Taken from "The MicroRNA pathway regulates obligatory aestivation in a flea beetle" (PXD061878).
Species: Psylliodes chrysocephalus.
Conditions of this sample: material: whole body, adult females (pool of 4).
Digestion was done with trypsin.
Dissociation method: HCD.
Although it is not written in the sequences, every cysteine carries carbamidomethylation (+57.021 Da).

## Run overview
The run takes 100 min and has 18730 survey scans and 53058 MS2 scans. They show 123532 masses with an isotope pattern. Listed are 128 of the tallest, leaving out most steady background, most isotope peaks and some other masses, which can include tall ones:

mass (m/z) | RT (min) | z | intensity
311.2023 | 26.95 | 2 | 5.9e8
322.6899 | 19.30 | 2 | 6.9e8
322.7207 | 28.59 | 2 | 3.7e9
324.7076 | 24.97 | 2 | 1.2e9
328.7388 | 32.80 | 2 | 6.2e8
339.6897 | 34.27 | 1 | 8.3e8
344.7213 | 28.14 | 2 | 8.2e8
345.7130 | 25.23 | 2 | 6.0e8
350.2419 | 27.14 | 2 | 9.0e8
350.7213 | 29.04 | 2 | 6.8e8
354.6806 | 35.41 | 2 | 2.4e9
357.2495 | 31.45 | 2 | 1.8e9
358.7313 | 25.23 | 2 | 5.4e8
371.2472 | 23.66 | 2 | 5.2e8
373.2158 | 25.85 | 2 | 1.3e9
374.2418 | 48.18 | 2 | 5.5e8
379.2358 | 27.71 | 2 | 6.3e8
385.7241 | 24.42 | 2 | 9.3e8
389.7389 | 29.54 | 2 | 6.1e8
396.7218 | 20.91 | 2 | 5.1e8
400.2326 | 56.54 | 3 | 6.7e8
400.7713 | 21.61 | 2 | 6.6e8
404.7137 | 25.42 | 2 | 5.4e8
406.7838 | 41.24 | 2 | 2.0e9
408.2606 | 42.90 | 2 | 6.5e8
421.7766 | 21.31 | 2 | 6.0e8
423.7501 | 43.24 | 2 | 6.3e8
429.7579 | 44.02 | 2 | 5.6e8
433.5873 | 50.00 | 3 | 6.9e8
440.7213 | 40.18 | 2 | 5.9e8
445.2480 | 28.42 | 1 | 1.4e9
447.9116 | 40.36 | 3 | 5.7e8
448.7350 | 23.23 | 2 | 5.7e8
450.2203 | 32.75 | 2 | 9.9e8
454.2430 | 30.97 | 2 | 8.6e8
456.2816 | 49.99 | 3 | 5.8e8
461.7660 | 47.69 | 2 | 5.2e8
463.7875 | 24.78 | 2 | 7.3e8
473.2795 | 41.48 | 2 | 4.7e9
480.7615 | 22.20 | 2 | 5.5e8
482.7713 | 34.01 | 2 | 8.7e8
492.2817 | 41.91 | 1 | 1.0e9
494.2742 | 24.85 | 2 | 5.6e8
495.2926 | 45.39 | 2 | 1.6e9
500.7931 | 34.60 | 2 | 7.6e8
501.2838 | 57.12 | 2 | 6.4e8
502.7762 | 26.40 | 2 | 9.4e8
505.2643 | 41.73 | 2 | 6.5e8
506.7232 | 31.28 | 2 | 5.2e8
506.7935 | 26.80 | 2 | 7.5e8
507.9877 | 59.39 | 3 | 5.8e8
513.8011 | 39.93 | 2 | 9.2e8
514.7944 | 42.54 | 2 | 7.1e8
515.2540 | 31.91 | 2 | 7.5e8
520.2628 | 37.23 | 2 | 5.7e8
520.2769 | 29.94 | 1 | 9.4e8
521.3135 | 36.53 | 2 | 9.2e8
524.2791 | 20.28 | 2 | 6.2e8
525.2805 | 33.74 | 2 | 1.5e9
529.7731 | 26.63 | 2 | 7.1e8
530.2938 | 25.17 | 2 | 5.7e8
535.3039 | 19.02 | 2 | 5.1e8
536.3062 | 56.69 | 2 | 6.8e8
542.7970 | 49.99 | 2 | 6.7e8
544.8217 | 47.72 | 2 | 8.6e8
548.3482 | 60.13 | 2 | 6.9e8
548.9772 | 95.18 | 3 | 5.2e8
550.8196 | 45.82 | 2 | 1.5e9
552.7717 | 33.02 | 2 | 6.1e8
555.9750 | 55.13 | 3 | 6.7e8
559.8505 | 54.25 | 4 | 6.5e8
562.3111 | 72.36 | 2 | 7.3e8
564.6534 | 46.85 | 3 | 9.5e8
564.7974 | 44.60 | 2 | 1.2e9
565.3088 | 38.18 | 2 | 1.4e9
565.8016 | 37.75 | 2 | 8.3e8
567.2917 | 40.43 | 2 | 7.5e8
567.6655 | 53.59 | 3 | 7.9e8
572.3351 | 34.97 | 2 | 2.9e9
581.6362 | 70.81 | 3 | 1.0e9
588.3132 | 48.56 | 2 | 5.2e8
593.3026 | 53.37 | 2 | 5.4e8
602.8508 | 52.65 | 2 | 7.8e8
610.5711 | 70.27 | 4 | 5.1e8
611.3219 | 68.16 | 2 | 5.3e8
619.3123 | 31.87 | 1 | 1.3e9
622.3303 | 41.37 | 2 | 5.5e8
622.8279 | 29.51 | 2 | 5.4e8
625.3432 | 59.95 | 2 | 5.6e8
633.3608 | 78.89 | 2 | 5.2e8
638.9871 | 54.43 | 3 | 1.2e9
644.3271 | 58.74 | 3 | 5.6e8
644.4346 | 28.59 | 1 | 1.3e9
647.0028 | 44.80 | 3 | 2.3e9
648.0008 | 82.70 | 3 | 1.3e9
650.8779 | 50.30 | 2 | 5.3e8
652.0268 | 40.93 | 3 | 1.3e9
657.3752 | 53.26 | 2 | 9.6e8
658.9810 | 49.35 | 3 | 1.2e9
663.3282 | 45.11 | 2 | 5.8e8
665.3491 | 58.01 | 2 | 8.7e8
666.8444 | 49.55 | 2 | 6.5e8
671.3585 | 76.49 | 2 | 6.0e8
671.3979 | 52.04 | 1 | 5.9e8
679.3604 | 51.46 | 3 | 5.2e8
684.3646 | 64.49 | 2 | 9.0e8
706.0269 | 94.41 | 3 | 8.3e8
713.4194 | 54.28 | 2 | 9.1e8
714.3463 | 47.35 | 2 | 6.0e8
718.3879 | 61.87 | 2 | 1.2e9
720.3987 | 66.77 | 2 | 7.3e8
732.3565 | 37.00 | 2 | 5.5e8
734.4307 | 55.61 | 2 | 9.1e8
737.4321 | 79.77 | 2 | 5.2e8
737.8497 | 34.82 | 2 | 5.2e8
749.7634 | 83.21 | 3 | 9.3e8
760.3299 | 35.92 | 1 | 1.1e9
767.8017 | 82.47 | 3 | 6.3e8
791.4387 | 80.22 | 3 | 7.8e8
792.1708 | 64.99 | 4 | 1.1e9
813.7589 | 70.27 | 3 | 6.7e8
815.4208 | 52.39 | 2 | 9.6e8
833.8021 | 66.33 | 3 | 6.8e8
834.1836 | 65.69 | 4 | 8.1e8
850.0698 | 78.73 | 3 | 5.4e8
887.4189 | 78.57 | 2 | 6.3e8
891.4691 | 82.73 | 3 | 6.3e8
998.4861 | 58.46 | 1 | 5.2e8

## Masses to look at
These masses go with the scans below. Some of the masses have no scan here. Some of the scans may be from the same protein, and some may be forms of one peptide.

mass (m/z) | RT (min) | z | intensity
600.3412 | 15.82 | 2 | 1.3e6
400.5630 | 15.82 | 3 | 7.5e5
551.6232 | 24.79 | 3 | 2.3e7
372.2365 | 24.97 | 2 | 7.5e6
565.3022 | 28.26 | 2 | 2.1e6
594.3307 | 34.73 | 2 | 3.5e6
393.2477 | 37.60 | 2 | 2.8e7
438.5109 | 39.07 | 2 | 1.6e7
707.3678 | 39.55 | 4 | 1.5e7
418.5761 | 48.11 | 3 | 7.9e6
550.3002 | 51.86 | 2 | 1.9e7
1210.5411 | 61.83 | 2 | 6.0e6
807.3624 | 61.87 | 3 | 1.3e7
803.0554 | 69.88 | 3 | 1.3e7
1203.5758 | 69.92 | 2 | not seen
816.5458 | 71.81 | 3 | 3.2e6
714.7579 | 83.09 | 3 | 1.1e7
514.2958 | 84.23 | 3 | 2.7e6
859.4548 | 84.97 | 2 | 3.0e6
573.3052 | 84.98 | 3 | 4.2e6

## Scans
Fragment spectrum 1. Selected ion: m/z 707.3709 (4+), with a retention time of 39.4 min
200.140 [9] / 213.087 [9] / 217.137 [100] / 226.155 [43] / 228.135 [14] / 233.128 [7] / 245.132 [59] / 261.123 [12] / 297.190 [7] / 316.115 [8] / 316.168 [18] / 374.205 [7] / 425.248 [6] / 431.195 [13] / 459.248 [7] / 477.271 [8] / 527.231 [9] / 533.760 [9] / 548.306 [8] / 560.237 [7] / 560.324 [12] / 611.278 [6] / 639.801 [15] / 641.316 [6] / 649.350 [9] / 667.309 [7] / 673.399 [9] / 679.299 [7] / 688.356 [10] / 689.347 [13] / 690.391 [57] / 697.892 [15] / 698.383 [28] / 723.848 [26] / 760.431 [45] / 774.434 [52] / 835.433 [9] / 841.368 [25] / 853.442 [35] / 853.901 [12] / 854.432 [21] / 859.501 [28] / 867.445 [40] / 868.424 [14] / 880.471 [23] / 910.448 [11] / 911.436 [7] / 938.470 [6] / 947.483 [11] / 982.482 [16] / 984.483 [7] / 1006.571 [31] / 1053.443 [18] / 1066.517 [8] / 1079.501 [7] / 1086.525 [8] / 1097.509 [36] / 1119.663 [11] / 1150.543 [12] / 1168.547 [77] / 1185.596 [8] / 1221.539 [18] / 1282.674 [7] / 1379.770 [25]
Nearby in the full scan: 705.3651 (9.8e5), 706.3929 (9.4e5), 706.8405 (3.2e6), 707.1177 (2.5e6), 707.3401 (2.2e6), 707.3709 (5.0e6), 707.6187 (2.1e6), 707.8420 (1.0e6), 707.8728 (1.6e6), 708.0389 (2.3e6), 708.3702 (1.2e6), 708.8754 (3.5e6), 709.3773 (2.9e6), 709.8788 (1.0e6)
Fragment assignments: no ion series assigned
Likeliest peptide: unidentified

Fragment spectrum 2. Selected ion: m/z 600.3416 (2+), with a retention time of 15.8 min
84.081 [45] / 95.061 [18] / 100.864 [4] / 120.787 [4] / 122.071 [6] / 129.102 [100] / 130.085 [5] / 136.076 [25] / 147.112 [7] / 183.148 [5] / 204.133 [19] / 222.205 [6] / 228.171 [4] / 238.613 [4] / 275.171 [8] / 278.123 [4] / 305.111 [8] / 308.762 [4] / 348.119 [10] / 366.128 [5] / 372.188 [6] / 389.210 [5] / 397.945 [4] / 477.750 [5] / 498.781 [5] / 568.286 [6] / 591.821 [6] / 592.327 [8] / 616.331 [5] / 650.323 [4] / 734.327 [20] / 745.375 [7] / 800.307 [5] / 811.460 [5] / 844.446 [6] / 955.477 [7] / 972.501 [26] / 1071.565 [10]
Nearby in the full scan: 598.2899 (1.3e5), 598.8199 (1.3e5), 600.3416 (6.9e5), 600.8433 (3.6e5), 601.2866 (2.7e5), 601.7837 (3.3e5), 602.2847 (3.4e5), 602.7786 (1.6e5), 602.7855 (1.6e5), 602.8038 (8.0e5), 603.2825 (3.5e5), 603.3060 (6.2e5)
Fragment assignments: y1-H2O = 129.10, imm(K-NH3) = 84.08, y9 = 1071.57, y2 = 275.17, precursor-NH3^2+i = 592.33, y6 = 745.38, y1 = 147.11, y7 = 844.45, y3-NH3 = 372.19, precursor-NH3^2 = 591.82, y5 = 616.33, y1-NH3 = 130.09, y3 = 389.21, b7 = 811.46
Likeliest peptide: KLNVELNNQK
Match confidence: 0.99

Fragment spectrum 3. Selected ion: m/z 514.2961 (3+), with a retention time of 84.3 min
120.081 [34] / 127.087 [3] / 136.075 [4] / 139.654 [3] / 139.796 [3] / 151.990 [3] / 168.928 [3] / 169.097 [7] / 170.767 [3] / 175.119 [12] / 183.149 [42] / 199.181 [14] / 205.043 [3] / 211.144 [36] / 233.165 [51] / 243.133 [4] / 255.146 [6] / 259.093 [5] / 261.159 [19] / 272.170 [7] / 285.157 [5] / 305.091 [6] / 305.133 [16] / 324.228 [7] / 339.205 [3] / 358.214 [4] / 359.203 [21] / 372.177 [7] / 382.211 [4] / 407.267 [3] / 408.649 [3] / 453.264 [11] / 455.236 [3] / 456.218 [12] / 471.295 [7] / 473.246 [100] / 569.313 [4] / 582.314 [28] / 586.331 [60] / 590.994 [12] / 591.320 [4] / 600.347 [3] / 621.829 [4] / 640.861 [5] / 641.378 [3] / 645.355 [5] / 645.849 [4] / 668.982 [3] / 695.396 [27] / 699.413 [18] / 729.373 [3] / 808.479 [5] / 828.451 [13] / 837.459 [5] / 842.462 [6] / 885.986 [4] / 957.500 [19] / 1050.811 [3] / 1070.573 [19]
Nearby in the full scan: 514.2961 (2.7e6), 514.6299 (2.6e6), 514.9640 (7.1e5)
Fragment assignments: y4 = 473.25, y5 = 586.33, a2 = 233.17, internal PL-CO = 183.15, internal PL = 211.14, imm(F) = 120.08, internal PLIEE = 582.31, internal PLIEEL = 695.40, y3 = 359.20, y8 = 957.50, b2 = 261.16, y9 = 1070.57, y6 = 699.41, y7 = 828.45, y1 = 175.12, y4-NH3 = 456.22, internal PLI = 324.23, internal IEE = 372.18, y2 = 272.17, b4 = 471.30, y2-NH3 = 255.15, b7 = 842.46, internal EE = 259.09, y5-NH3^2 = 285.16, y11^2 = 640.86, b3 = 358.21, internal IE = 243.13, y4-H2O = 455.24
Likeliest peptide: IFPLIEELLNSPR
Match confidence: 0.99

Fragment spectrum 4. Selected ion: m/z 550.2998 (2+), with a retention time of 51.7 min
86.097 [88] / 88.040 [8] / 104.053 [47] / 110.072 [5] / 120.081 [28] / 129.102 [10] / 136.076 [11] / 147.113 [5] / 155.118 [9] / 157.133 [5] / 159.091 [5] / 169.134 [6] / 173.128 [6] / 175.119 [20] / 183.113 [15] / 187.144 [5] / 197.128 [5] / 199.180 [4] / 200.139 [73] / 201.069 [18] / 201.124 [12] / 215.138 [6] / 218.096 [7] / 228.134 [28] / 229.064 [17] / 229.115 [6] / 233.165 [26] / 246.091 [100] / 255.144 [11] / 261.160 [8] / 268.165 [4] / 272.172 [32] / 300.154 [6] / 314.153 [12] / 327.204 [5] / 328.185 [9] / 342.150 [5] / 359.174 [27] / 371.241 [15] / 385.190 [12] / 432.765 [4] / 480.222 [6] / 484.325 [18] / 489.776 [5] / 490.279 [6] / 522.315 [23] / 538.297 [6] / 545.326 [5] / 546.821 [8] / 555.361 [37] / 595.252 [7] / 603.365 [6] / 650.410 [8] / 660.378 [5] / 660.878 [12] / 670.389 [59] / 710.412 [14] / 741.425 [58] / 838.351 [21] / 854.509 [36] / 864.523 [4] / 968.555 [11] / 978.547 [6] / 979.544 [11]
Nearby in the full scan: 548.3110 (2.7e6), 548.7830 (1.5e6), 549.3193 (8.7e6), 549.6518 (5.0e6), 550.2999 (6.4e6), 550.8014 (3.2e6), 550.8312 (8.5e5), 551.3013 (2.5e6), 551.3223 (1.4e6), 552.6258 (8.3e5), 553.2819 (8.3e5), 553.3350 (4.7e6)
Fragment assignments: b2 = 246.09, imm(L/I) = 86.10, y6 = 670.39, y7 = 741.43, imm(M) = 104.05, y5 = 555.36, y8 = 854.51, y2 = 272.17, b3 = 359.17, y1 = 175.12, y4 = 484.33, b2-NH3 = 229.06, y3 = 371.24, y9 = 968.56, y2-NH3 = 255.14, imm(D) = 88.04, a2 = 218.10, internal VP-CO = 169.13, internal LAD = 300.15, internal VP = 197.13, b3-NH3 = 342.15
Likeliest peptide: MNLADALVPR
Match confidence: 0.99
Further peaks fit a co-eluting peptide: NLVDLIDNVKPHIR, 3+, precursor 549.32. Ions: b2 = 228.13, b3 = 327.20, y4 = 522.32, y5 = 650.41, y8 = 978.55

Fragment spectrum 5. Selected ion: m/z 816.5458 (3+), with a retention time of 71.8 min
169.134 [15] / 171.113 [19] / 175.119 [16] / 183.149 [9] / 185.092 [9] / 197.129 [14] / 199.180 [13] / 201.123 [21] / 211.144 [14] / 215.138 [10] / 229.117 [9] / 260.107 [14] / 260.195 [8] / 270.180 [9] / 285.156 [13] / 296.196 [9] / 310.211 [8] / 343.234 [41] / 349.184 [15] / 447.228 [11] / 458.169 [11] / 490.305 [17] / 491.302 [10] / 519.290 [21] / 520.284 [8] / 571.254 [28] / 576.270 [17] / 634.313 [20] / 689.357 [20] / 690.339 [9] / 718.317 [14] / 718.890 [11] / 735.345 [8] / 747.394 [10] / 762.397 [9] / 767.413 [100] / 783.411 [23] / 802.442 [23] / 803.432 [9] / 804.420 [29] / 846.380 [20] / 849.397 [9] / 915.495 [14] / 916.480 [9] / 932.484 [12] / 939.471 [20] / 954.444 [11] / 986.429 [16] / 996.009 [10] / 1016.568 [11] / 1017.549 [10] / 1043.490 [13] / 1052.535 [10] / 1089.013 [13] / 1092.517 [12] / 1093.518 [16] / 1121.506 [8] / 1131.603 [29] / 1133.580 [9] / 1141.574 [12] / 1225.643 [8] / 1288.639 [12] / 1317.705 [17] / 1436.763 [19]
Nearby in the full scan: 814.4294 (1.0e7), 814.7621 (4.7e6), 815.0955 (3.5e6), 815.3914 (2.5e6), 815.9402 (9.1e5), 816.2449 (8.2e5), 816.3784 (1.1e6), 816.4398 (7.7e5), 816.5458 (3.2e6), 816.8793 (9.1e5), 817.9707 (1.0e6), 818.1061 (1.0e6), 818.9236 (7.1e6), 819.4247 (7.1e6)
Fragment assignments: no ion series assigned
Likeliest peptide: none found

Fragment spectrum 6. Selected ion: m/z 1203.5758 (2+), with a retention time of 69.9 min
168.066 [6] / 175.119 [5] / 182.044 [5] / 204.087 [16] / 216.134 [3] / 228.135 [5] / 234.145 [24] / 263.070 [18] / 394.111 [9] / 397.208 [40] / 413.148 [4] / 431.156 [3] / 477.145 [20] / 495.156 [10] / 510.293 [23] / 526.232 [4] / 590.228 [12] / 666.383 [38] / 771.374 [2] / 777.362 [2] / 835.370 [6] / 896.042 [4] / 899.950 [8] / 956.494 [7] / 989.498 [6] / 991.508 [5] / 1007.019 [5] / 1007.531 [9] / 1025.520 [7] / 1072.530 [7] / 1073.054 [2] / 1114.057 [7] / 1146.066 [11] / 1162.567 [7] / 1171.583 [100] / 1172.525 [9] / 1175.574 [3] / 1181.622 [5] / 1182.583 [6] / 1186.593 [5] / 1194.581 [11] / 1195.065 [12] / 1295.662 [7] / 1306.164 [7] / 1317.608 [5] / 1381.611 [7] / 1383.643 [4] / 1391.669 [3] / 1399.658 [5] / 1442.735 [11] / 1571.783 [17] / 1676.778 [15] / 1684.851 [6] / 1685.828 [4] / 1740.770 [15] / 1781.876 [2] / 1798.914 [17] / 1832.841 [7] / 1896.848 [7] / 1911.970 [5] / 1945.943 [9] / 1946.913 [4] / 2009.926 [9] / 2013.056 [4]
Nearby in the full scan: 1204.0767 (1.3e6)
Fragment assignments: y3 = 397.21, y6 = 666.38, y2 = 234.15, y4 = 510.29, b4-H2O = 477.15, b2 = 263.07, y15 = 1798.91, y13 = 1571.78, b14 = 1740.77, b5-H2O = 590.23, precursor-NH3^2 = 1195.07, y12 = 1442.74, y19^2 = 1146.07, precursor-H2O^2 = 1194.58, b4 = 495.16, b3 = 394.11, b17-CH4SO = 1945.94, b17 = 2009.93, y9-H2O = 1007.53, y15^2 = 899.95, y18^2 = 1072.53, y9 = 1025.52, b11 = 1381.61, b16 = 1896.85, y16^2 = 956.49, y11 = 1295.66, y19-CH4SO^2 = 1114.06, y14 = 1684.85, b7 = 835.37, y17^2 = 1007.02, internal IN = 228.14, y16 = 1911.97, y10 = 1181.62, y17 = 2013.06, y2-H2O = 216.13, b4-CH4SO = 431.16, y15-NH3 = 1781.88
Likeliest peptide: DM[Oxidation]MTINIEFNRPFDGVIYSK
Match confidence: 0.98

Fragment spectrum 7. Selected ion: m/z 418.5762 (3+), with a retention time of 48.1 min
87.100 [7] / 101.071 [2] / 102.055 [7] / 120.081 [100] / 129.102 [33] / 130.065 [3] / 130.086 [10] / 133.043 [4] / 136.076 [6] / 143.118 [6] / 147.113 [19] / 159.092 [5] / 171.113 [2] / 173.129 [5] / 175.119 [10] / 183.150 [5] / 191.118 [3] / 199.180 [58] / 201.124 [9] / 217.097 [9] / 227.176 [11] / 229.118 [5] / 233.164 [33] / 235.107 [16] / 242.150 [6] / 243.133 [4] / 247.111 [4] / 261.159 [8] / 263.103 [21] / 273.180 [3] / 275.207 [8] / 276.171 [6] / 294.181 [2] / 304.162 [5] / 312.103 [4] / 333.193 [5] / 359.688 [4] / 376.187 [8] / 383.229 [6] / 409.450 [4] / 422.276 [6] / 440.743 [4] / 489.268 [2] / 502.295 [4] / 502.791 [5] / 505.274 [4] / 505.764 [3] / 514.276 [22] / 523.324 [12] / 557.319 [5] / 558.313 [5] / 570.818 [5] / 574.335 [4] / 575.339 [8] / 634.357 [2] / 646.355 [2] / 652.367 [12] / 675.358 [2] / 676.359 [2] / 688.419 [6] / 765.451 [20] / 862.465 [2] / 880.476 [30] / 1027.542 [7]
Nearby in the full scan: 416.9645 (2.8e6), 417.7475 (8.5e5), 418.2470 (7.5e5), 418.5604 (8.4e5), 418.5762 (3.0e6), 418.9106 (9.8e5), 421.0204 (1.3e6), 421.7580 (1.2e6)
Fragment assignments: imm(F) = 120.08, a2 = 199.18, internal IF-CO = 233.16, y1-H2O = 129.10, y7 = 880.48, y8^2 = 514.28, internal FD = 263.10, y6 = 765.45, y1 = 147.11, internal FD-CO = 235.11, y4 = 523.32, y5 = 652.37, b2 = 227.18, y1-NH3 = 130.09, internal DL-CO = 201.12, internal IF = 261.16, y2 = 275.21, internal IFD = 376.19, y8 = 1027.54, imm(E) = 102.06, y3 = 422.28, internal FK = 276.17, y6^2 = 383.23, y9^2 = 570.82, internal DL = 229.12, y8-H2O^2 = 505.27, y7^2 = 440.74, internal LE = 243.13, y8-NH3^2 = 505.76, y7-H2O = 862.47, y5-H2O = 634.36, b4 = 489.27
Likeliest peptide: IIFDLETFKK
Match confidence: 0.99

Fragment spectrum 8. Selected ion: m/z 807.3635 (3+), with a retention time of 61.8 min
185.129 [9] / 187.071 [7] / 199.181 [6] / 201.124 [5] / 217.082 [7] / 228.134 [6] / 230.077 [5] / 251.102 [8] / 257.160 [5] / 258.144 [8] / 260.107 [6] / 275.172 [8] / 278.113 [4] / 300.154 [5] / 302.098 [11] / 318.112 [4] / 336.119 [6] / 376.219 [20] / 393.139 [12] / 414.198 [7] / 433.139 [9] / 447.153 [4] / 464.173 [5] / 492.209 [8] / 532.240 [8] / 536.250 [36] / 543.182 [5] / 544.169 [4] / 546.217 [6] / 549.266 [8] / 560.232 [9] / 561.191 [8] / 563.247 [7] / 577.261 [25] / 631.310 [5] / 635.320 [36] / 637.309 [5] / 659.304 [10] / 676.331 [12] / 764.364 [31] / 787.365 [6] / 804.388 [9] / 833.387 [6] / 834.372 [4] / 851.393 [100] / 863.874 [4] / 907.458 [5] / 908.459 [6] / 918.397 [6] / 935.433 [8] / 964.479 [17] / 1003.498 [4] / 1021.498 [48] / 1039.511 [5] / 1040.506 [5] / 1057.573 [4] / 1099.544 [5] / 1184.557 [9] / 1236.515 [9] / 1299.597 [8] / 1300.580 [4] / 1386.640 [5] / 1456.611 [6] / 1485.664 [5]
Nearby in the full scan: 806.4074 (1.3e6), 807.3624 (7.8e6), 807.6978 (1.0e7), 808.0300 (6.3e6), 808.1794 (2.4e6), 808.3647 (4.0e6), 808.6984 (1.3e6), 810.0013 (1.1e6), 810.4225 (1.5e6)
Fragment assignments: y7 = 851.39, y9 = 1021.50, y4 = 536.25, y5 = 635.32, y6 = 764.36, b5 = 577.26, y3 = 376.22, y8 = 964.48, internal DNY = 393.14, b6 = 676.33, internal GED = 302.10, b6-NH3 = 659.30, y10 = 1184.56, b11 = 1236.52, internal MGED = 433.14, b7 = 804.39, b5-NH3 = 560.23, b2 = 185.13, b8 = 935.43, y2-NH3 = 258.14, y11 = 1299.60, y2 = 275.17, a5 = 549.27, internal DNYV = 492.21, internal GE = 187.07, internal SE = 217.08, b4 = 414.20, b13 = 1456.61, y7-H2O = 833.39, internal DYG = 336.12, b7-NH3 = 787.37, b8-NH3 = 918.40, internal QM = 260.11, internal VQ = 228.13, internal LS = 201.12, internal DN = 230.08, b3 = 300.15, y2-H2O = 257.16, y13 = 1485.66, internal MGE = 318.11, y9-H2O = 1003.50, internal NY = 278.11, y7-NH3 = 834.37, y15-H2O^2 = 863.87
Likeliest peptide: AIDNYVQMGEDYGLSEVCTQK
Match confidence: 0.99

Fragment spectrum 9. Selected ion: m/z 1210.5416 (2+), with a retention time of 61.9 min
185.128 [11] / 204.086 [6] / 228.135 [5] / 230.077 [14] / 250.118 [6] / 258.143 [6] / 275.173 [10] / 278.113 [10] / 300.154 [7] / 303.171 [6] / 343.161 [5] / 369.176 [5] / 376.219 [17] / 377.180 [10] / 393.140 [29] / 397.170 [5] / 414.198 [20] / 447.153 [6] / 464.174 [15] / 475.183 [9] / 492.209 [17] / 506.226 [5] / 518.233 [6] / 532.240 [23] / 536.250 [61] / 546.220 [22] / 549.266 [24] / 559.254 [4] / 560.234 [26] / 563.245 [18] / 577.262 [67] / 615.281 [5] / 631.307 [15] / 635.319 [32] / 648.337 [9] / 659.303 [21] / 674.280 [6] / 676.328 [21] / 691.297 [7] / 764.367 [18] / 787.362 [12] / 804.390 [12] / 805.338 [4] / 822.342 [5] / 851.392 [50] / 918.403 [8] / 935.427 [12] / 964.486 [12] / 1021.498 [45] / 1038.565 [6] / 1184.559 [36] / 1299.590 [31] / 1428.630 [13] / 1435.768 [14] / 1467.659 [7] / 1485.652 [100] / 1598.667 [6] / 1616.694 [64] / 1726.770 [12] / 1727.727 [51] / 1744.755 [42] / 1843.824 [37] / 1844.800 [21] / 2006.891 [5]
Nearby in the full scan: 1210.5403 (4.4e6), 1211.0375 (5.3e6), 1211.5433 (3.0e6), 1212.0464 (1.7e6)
Same neutral mass as scan 8, at another charge and at about the same time. Recurring here: that scan's y5, y6, y7, y8, y9, y10, y11 and y13.
Fragment assignments: y13 = 1485.65, b5 = 577.26, y14 = 1616.69, y4 = 536.25, y15-NH3 = 1727.73, y7 = 851.39, y9 = 1021.50, y15 = 1744.76, y16 = 1843.82, y10 = 1184.56, y5 = 635.32, y11 = 1299.59, internal DNY = 393.14, b5-NH3 = 560.23, a5 = 549.27, b6-NH3 = 659.30, b6 = 676.33, b4 = 414.20, y6 = 764.37, internal DNYV = 492.21, y3 = 376.22, internal DN = 230.08, y12 = 1428.63, y8 = 964.49, b7-NH3 = 787.36, b8 = 935.43, b7 = 804.39, b2 = 185.13, internal NYV = 377.18, y2 = 275.17, internal NY = 278.11, a6 = 648.34, b8-NH3 = 918.40, y13-H2O = 1467.66, b3 = 300.15, internal NY-CO = 250.12, y4-H2O = 518.23, y14-H2O = 1598.67, y2-NH3 = 258.14, internal IDNY = 506.23, b4-NH3 = 397.17, internal VQ = 228.14, internal IDN = 343.16, y17 = 2006.89, b5-H2O = 559.25
Likeliest peptide: AIDNYVQMGEDYGLSEVCTQK
Match confidence: 0.99

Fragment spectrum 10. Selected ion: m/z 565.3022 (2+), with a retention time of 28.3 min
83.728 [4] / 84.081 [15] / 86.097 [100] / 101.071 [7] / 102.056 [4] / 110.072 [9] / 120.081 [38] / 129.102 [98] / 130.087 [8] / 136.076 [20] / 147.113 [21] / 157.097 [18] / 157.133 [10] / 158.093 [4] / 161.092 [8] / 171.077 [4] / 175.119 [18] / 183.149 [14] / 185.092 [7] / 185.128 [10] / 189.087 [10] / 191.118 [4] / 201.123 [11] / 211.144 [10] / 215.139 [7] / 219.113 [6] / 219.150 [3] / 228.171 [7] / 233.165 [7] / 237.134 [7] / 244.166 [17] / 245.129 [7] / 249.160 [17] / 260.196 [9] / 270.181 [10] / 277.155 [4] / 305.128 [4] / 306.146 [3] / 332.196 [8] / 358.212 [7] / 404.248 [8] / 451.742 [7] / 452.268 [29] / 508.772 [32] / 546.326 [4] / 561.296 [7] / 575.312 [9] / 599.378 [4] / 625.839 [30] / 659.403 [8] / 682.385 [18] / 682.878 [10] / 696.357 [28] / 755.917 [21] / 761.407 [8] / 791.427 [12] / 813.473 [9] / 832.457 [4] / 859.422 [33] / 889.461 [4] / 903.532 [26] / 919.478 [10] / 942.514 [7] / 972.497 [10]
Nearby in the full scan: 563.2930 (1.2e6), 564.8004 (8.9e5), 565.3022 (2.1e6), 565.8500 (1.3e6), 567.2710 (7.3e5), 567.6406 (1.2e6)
Fragment assignments: imm(L/I) = 86.10, a2 = 129.10, y7 = 859.42, y6 = 696.36, y1 = 147.11, imm(Y) = 136.08, b2 = 157.10, imm(K-NH3) = 84.08, b3 = 270.18, y8 = 972.50, y4 = 404.25, y1-NH3 = 130.09, y2-H2O = 228.17, imm(E) = 102.06
Likeliest peptide: GVIYYEGTVK isolated at M+1
Match confidence: 0.99

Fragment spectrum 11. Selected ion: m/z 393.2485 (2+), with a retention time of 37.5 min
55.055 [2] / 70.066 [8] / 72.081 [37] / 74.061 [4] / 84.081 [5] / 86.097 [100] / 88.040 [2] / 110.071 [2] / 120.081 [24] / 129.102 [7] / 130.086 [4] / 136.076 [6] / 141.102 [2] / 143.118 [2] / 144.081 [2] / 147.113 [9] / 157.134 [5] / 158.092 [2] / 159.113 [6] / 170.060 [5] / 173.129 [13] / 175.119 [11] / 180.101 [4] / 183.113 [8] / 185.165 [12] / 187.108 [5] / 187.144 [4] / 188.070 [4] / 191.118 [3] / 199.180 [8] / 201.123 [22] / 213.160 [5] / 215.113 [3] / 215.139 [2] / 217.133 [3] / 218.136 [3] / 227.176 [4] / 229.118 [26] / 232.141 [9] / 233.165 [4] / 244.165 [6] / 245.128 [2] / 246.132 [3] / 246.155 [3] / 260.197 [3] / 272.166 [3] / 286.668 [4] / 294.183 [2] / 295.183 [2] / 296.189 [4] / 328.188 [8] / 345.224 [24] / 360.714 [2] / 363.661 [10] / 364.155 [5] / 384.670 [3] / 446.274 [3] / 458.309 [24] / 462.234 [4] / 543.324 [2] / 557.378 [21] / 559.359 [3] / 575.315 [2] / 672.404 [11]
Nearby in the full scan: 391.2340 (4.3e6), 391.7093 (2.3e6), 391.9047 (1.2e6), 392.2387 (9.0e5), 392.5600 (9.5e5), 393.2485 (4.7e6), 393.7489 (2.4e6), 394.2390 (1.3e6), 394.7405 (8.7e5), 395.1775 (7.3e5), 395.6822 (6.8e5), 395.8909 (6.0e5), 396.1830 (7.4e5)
Fragment assignments: imm(L/I) = 86.10, imm(V) = 72.08, b2 = 229.12, y3 = 345.22, y4 = 458.31, a2 = 201.12, y5 = 557.38, internal VL-CO = 185.17, y1 = 175.12, y6 = 672.40, y2 = 232.14, internal LL-CO = 199.18, b3 = 328.19, internal VL = 213.16, internal LL = 227.18, y2-NH3 = 215.11, imm(D) = 88.04, y1-NH3 = 158.09
Likeliest peptide: LDVLLGR
Match confidence: 0.99

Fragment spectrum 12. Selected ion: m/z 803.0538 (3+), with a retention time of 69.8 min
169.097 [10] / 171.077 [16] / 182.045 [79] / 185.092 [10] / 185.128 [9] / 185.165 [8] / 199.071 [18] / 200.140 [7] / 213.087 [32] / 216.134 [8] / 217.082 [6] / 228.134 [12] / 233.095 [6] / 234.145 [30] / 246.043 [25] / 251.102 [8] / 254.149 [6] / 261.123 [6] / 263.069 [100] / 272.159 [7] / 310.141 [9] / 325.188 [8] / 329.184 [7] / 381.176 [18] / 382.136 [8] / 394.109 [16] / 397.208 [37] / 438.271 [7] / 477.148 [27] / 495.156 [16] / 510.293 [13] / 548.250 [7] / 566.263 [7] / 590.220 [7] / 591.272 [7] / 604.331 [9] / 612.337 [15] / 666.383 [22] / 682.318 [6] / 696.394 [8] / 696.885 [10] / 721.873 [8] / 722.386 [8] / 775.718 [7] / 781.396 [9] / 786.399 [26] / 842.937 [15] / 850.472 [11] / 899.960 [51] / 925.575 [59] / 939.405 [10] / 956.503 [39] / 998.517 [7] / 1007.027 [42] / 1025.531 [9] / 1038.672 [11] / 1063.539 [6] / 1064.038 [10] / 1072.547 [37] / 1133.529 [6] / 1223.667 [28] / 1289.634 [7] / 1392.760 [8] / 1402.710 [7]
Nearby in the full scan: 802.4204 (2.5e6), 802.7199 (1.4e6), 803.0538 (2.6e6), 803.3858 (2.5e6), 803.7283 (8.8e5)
Fragment assignments: b2 = 263.07, y15^2 = 899.96, y17^2 = 1007.03, y16^2 = 956.50, y18^2 = 1072.55, y3 = 397.21, y2 = 234.15, b4-H2O = 477.15, y13^2 = 786.40, y6 = 666.38, b2-CH4SO = 199.07, b4 = 495.16, b3 = 394.11, y14^2 = 842.94, y4 = 510.29, internal IN = 228.13, y18-NH3^2 = 1064.04, y9 = 1025.53, y12^2 = 721.87, internal YS = 251.10, y2-H2O = 216.13, y17-NH3^2 = 998.52, internal IN-CO = 200.14, internal TIN = 329.18, internal MT = 233.10, y18-H2O^2 = 1063.54
Likeliest peptide: DM[Oxidation]MTINIEFNRPFDGVIYSK isolated at M+1
Match confidence: 0.99

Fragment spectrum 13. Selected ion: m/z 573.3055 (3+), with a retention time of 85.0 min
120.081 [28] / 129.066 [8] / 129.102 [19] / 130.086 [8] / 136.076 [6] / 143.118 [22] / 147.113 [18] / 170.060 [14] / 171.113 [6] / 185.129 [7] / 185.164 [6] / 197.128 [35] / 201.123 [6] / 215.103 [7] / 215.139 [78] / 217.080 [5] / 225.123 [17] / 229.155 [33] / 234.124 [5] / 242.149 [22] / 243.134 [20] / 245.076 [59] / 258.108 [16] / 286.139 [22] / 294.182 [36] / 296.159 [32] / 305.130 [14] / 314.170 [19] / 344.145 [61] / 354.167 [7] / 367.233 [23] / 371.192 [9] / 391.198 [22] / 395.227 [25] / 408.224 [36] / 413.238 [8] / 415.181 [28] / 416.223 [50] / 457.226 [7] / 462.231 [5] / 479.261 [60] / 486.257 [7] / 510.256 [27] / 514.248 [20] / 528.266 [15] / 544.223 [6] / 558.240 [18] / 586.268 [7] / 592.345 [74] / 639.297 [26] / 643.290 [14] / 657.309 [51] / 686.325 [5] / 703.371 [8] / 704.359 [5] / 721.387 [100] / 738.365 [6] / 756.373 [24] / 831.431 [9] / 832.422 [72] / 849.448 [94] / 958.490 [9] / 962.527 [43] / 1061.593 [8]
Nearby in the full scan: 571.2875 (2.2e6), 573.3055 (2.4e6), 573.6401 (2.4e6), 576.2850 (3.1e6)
Fragment assignments: y6 = 721.39, y7 = 849.45, a2 = 215.14, y5 = 592.35, y7-NH3 = 832.42, internal VDE = 344.15, y4 = 479.26, internal DE = 245.08, b6 = 657.31, y7-H2O^2 = 416.22, y8 = 962.53, y3 = 408.22, y2 = 294.18, b3-H2O = 296.16, internal AVDE = 415.18, imm(F) = 120.08, b5-H2O = 510.26, b6-H2O = 639.30, b4-H2O = 395.23, b7 = 756.37, internal IQ = 242.15, y3-NH3 = 391.20, internal AVD = 286.14, internal AV-CO = 143.12, b2 = 243.13, y1-H2O = 129.10, b3 = 314.17, y1 = 147.11, b2-H2O = 225.12, internal QE = 258.11, b5 = 528.27, internal IQE = 371.19, y7-H2O = 831.43, b4 = 413.24, y6-H2O = 703.37, y1-NH3 = 130.09, y9 = 1061.59, internal DEVI = 457.23, internal VD = 215.10, internal IA = 185.13, b7-H2O = 738.37, internal AV = 171.11, internal DE-CO = 217.08, y6-NH3 = 704.36, y4-NH3 = 462.23
Likeliest peptide: EIAVDEVIQELANFK
Match confidence: 0.99

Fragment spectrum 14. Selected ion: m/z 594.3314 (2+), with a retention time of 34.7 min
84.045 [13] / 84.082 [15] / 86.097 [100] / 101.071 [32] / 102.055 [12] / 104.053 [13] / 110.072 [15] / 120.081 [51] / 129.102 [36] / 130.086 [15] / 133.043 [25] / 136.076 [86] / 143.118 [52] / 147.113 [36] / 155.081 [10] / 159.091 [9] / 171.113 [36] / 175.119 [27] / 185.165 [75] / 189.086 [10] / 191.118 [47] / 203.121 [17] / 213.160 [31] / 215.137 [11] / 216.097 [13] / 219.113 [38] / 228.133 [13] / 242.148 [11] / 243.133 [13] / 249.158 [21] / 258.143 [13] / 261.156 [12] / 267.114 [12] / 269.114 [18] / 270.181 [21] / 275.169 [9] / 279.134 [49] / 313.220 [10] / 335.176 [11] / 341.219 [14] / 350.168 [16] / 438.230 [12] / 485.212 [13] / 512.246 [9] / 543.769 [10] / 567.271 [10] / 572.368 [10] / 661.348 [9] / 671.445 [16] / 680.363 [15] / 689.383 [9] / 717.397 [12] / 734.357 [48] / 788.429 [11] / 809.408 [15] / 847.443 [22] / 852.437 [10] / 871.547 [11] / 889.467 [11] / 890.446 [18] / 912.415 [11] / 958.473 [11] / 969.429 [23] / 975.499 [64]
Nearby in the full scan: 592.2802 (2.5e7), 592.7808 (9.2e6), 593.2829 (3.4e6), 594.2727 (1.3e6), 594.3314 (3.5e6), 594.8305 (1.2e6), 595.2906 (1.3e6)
Fragment assignments: imm(L/I) = 86.10, a2 = 185.17, y9 = 975.50, y6 = 734.36, imm(Q) = 101.07, b2 = 213.16, y1 = 175.12, y7 = 847.44, b3 = 270.18, b4 = 341.22, internal VGA = 228.13, imm(Q-NH3) = 84.05, internal LGS = 258.14, internal GAL = 242.15, y9-NH3 = 958.47, imm(W) = 159.09
Likeliest peptide: IVGALGSTWQR
Match confidence: 0.99

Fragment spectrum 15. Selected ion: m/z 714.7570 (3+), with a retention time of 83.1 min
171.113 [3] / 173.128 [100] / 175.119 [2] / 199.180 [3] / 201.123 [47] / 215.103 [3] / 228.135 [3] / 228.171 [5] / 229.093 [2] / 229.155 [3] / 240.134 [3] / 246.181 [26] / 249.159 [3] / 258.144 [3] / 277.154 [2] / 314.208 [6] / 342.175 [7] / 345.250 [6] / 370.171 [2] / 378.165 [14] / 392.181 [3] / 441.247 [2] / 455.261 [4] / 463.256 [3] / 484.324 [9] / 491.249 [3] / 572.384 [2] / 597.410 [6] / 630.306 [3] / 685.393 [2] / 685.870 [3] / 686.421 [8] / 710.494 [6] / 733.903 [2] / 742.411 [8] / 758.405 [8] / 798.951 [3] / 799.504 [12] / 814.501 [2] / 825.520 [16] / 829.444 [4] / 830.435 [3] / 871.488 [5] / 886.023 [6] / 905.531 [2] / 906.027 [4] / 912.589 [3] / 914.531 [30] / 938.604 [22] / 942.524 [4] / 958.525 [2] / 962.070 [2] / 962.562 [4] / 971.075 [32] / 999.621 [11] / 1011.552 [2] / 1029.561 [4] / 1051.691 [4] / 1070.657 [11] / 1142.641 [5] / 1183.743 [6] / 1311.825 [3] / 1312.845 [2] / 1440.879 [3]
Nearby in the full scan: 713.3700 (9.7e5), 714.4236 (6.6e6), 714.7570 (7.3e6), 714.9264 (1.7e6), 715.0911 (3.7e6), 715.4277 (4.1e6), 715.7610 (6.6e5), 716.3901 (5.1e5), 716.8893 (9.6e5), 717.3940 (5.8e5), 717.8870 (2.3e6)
Fragment assignments: y3^2 = 173.13, b2 = 201.12, y19^2 = 971.08, y18^2 = 914.53, y2 = 246.18, y7 = 799.50, y9 = 999.62, y10 = 1070.66, y6 = 686.42, internal LNN = 342.18, y3 = 345.25, b3 = 314.21, y11 = 1183.74, y17^2 = 886.02, b12 = 1142.64, y2-H2O = 228.17, y19-NH3^2 = 962.56, internal ILNN = 455.26, y18-H2O^2+i = 906.03, internal LN = 228.14, y8 = 912.59, internal EK-H2O = 240.13, y13 = 1440.88, y2-NH3 = 229.16, internal EK = 258.14, internal LG = 171.11, y19-H2O^2 = 962.07, internal NNLV = 441.25, y18-H2O^2 = 905.53, internal NN = 229.09, b10 = 958.53
Likeliest peptide: SILGGSSVEKIASILNNLVKV isolated at M+1
Match confidence: 0.99

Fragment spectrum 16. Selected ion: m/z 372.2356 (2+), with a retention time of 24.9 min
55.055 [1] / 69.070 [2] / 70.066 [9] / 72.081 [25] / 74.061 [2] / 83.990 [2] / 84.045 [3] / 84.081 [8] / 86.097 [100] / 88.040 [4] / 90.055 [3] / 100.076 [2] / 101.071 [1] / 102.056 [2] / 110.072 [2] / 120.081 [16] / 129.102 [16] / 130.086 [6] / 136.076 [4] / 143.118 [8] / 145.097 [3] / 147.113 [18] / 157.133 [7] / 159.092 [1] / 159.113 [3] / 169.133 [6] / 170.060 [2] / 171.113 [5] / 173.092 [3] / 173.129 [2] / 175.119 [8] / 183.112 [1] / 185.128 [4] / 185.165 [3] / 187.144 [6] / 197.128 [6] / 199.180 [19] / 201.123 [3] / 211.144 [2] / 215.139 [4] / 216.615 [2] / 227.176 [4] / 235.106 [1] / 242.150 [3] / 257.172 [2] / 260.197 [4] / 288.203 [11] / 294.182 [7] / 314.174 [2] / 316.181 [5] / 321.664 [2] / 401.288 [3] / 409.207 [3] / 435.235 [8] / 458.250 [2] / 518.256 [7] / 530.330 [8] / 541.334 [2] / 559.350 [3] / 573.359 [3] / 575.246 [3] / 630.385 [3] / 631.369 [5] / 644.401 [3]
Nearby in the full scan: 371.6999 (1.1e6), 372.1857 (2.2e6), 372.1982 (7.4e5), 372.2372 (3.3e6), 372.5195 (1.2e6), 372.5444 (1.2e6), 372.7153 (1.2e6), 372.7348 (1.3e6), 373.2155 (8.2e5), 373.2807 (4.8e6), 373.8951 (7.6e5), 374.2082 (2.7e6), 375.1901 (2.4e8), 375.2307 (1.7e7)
Fragment assignments: imm(L/I) = 86.10, imm(V) = 72.08, y1 = 147.11, y1-H2O = 129.10, a2 = 143.12, imm(K-NH3) = 84.08, internal AI-CO = 157.13, y1-NH3 = 130.09, b2 = 171.11, y2 = 260.20, internal AI = 185.13, y6 = 644.40, imm(E-H2O) = 84.05, y5 = 573.36, imm(E) = 102.06
Likeliest peptide: VAIEALK
Match confidence: 0.45
Other candidates: LGLEAIK, probability 0.10

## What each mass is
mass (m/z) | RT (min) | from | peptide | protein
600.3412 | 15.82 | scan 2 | KLNVELNNQK | Propionyl-CoA carboxylase (A0A9P0GNV9)
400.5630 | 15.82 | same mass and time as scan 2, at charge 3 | KLNVELNNQK | Propionyl-CoA carboxylase (A0A9P0GNV9)
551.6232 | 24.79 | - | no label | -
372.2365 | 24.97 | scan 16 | VAIEALK (only a guess) | Fatty acid synthase (A0A9P0DBQ1), if the peptide is right
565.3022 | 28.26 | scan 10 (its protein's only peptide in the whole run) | GVIYYEGTVK isolated at M+1 | 5'-nucleotidase domain-containing protein 3 (A0A9P0G7T1) (rests on one peptide)
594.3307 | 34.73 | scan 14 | IVGALGSTWQR | E3 ubiquitin-protein ligase (A0A9P0D814)
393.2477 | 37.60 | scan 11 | LDVLLGR | ZP domain-containing protein (A0A9P0D5U5)
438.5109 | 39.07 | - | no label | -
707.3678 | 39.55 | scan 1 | no label | -
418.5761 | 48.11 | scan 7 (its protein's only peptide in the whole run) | IIFDLETFKK | Uncharacterized protein (A0A9P0GIF5) (rests on one peptide)
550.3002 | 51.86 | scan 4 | MNLADALVPR | cAMP-dependent protein kinase type II regulatory subunit (A0A9P0D4J9)
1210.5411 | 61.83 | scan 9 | AIDNYVQMGEDYGLSEVCTQK | Fatty acid synthase (A0A9P0DBQ1)
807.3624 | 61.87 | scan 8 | AIDNYVQMGEDYGLSEVCTQK | Fatty acid synthase (A0A9P0DBQ1)
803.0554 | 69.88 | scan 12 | DM[Oxidation]MTINIEFNRPFDGVIYSK isolated at M+1 | ZP domain-containing protein (A0A9P0D5U5)
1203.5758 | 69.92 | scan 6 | DM[Oxidation]MTINIEFNRPFDGVIYSK | ZP domain-containing protein (A0A9P0D5U5)
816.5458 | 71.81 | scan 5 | no label | -
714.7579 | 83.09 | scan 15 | SILGGSSVEKIASILNNLVKV isolated at M+1 | Fatty acid synthase (A0A9P0DBQ1)
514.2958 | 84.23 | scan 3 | IFPLIEELLNSPR | E3 ubiquitin-protein ligase (A0A9P0D814)
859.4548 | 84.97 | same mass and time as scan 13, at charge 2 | EIAVDEVIQELANFK | E3 ubiquitin-protein ligase (A0A9P0D814)
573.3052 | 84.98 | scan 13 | EIAVDEVIQELANFK | E3 ubiquitin-protein ligase (A0A9P0D814)

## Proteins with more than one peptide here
- Scans 3, 13 and 14: 3 peptides of E3 ubiquitin-protein ligase (PSYICH_LOCUS14504, A0A9P0D814). These scans cover residues 817-831, 965-977 and 1399-1409 of its 1776 residues.
- Scans 6, 11 and 12: 2 peptides of ZP domain-containing protein (PSYICH_LOCUS11444, A0A9P0D5U5). These scans cover residues 638-657 and 761-767 of its 969 residues.
- Scans 8, 9 and 15: 2 peptides of Fatty acid synthase (PSYICH_LOCUS15116, A0A9P0DBQ1). These scans cover residues 2328-2348 and 2360-2380 of its 2380 residues. Scan 16 may belong here too.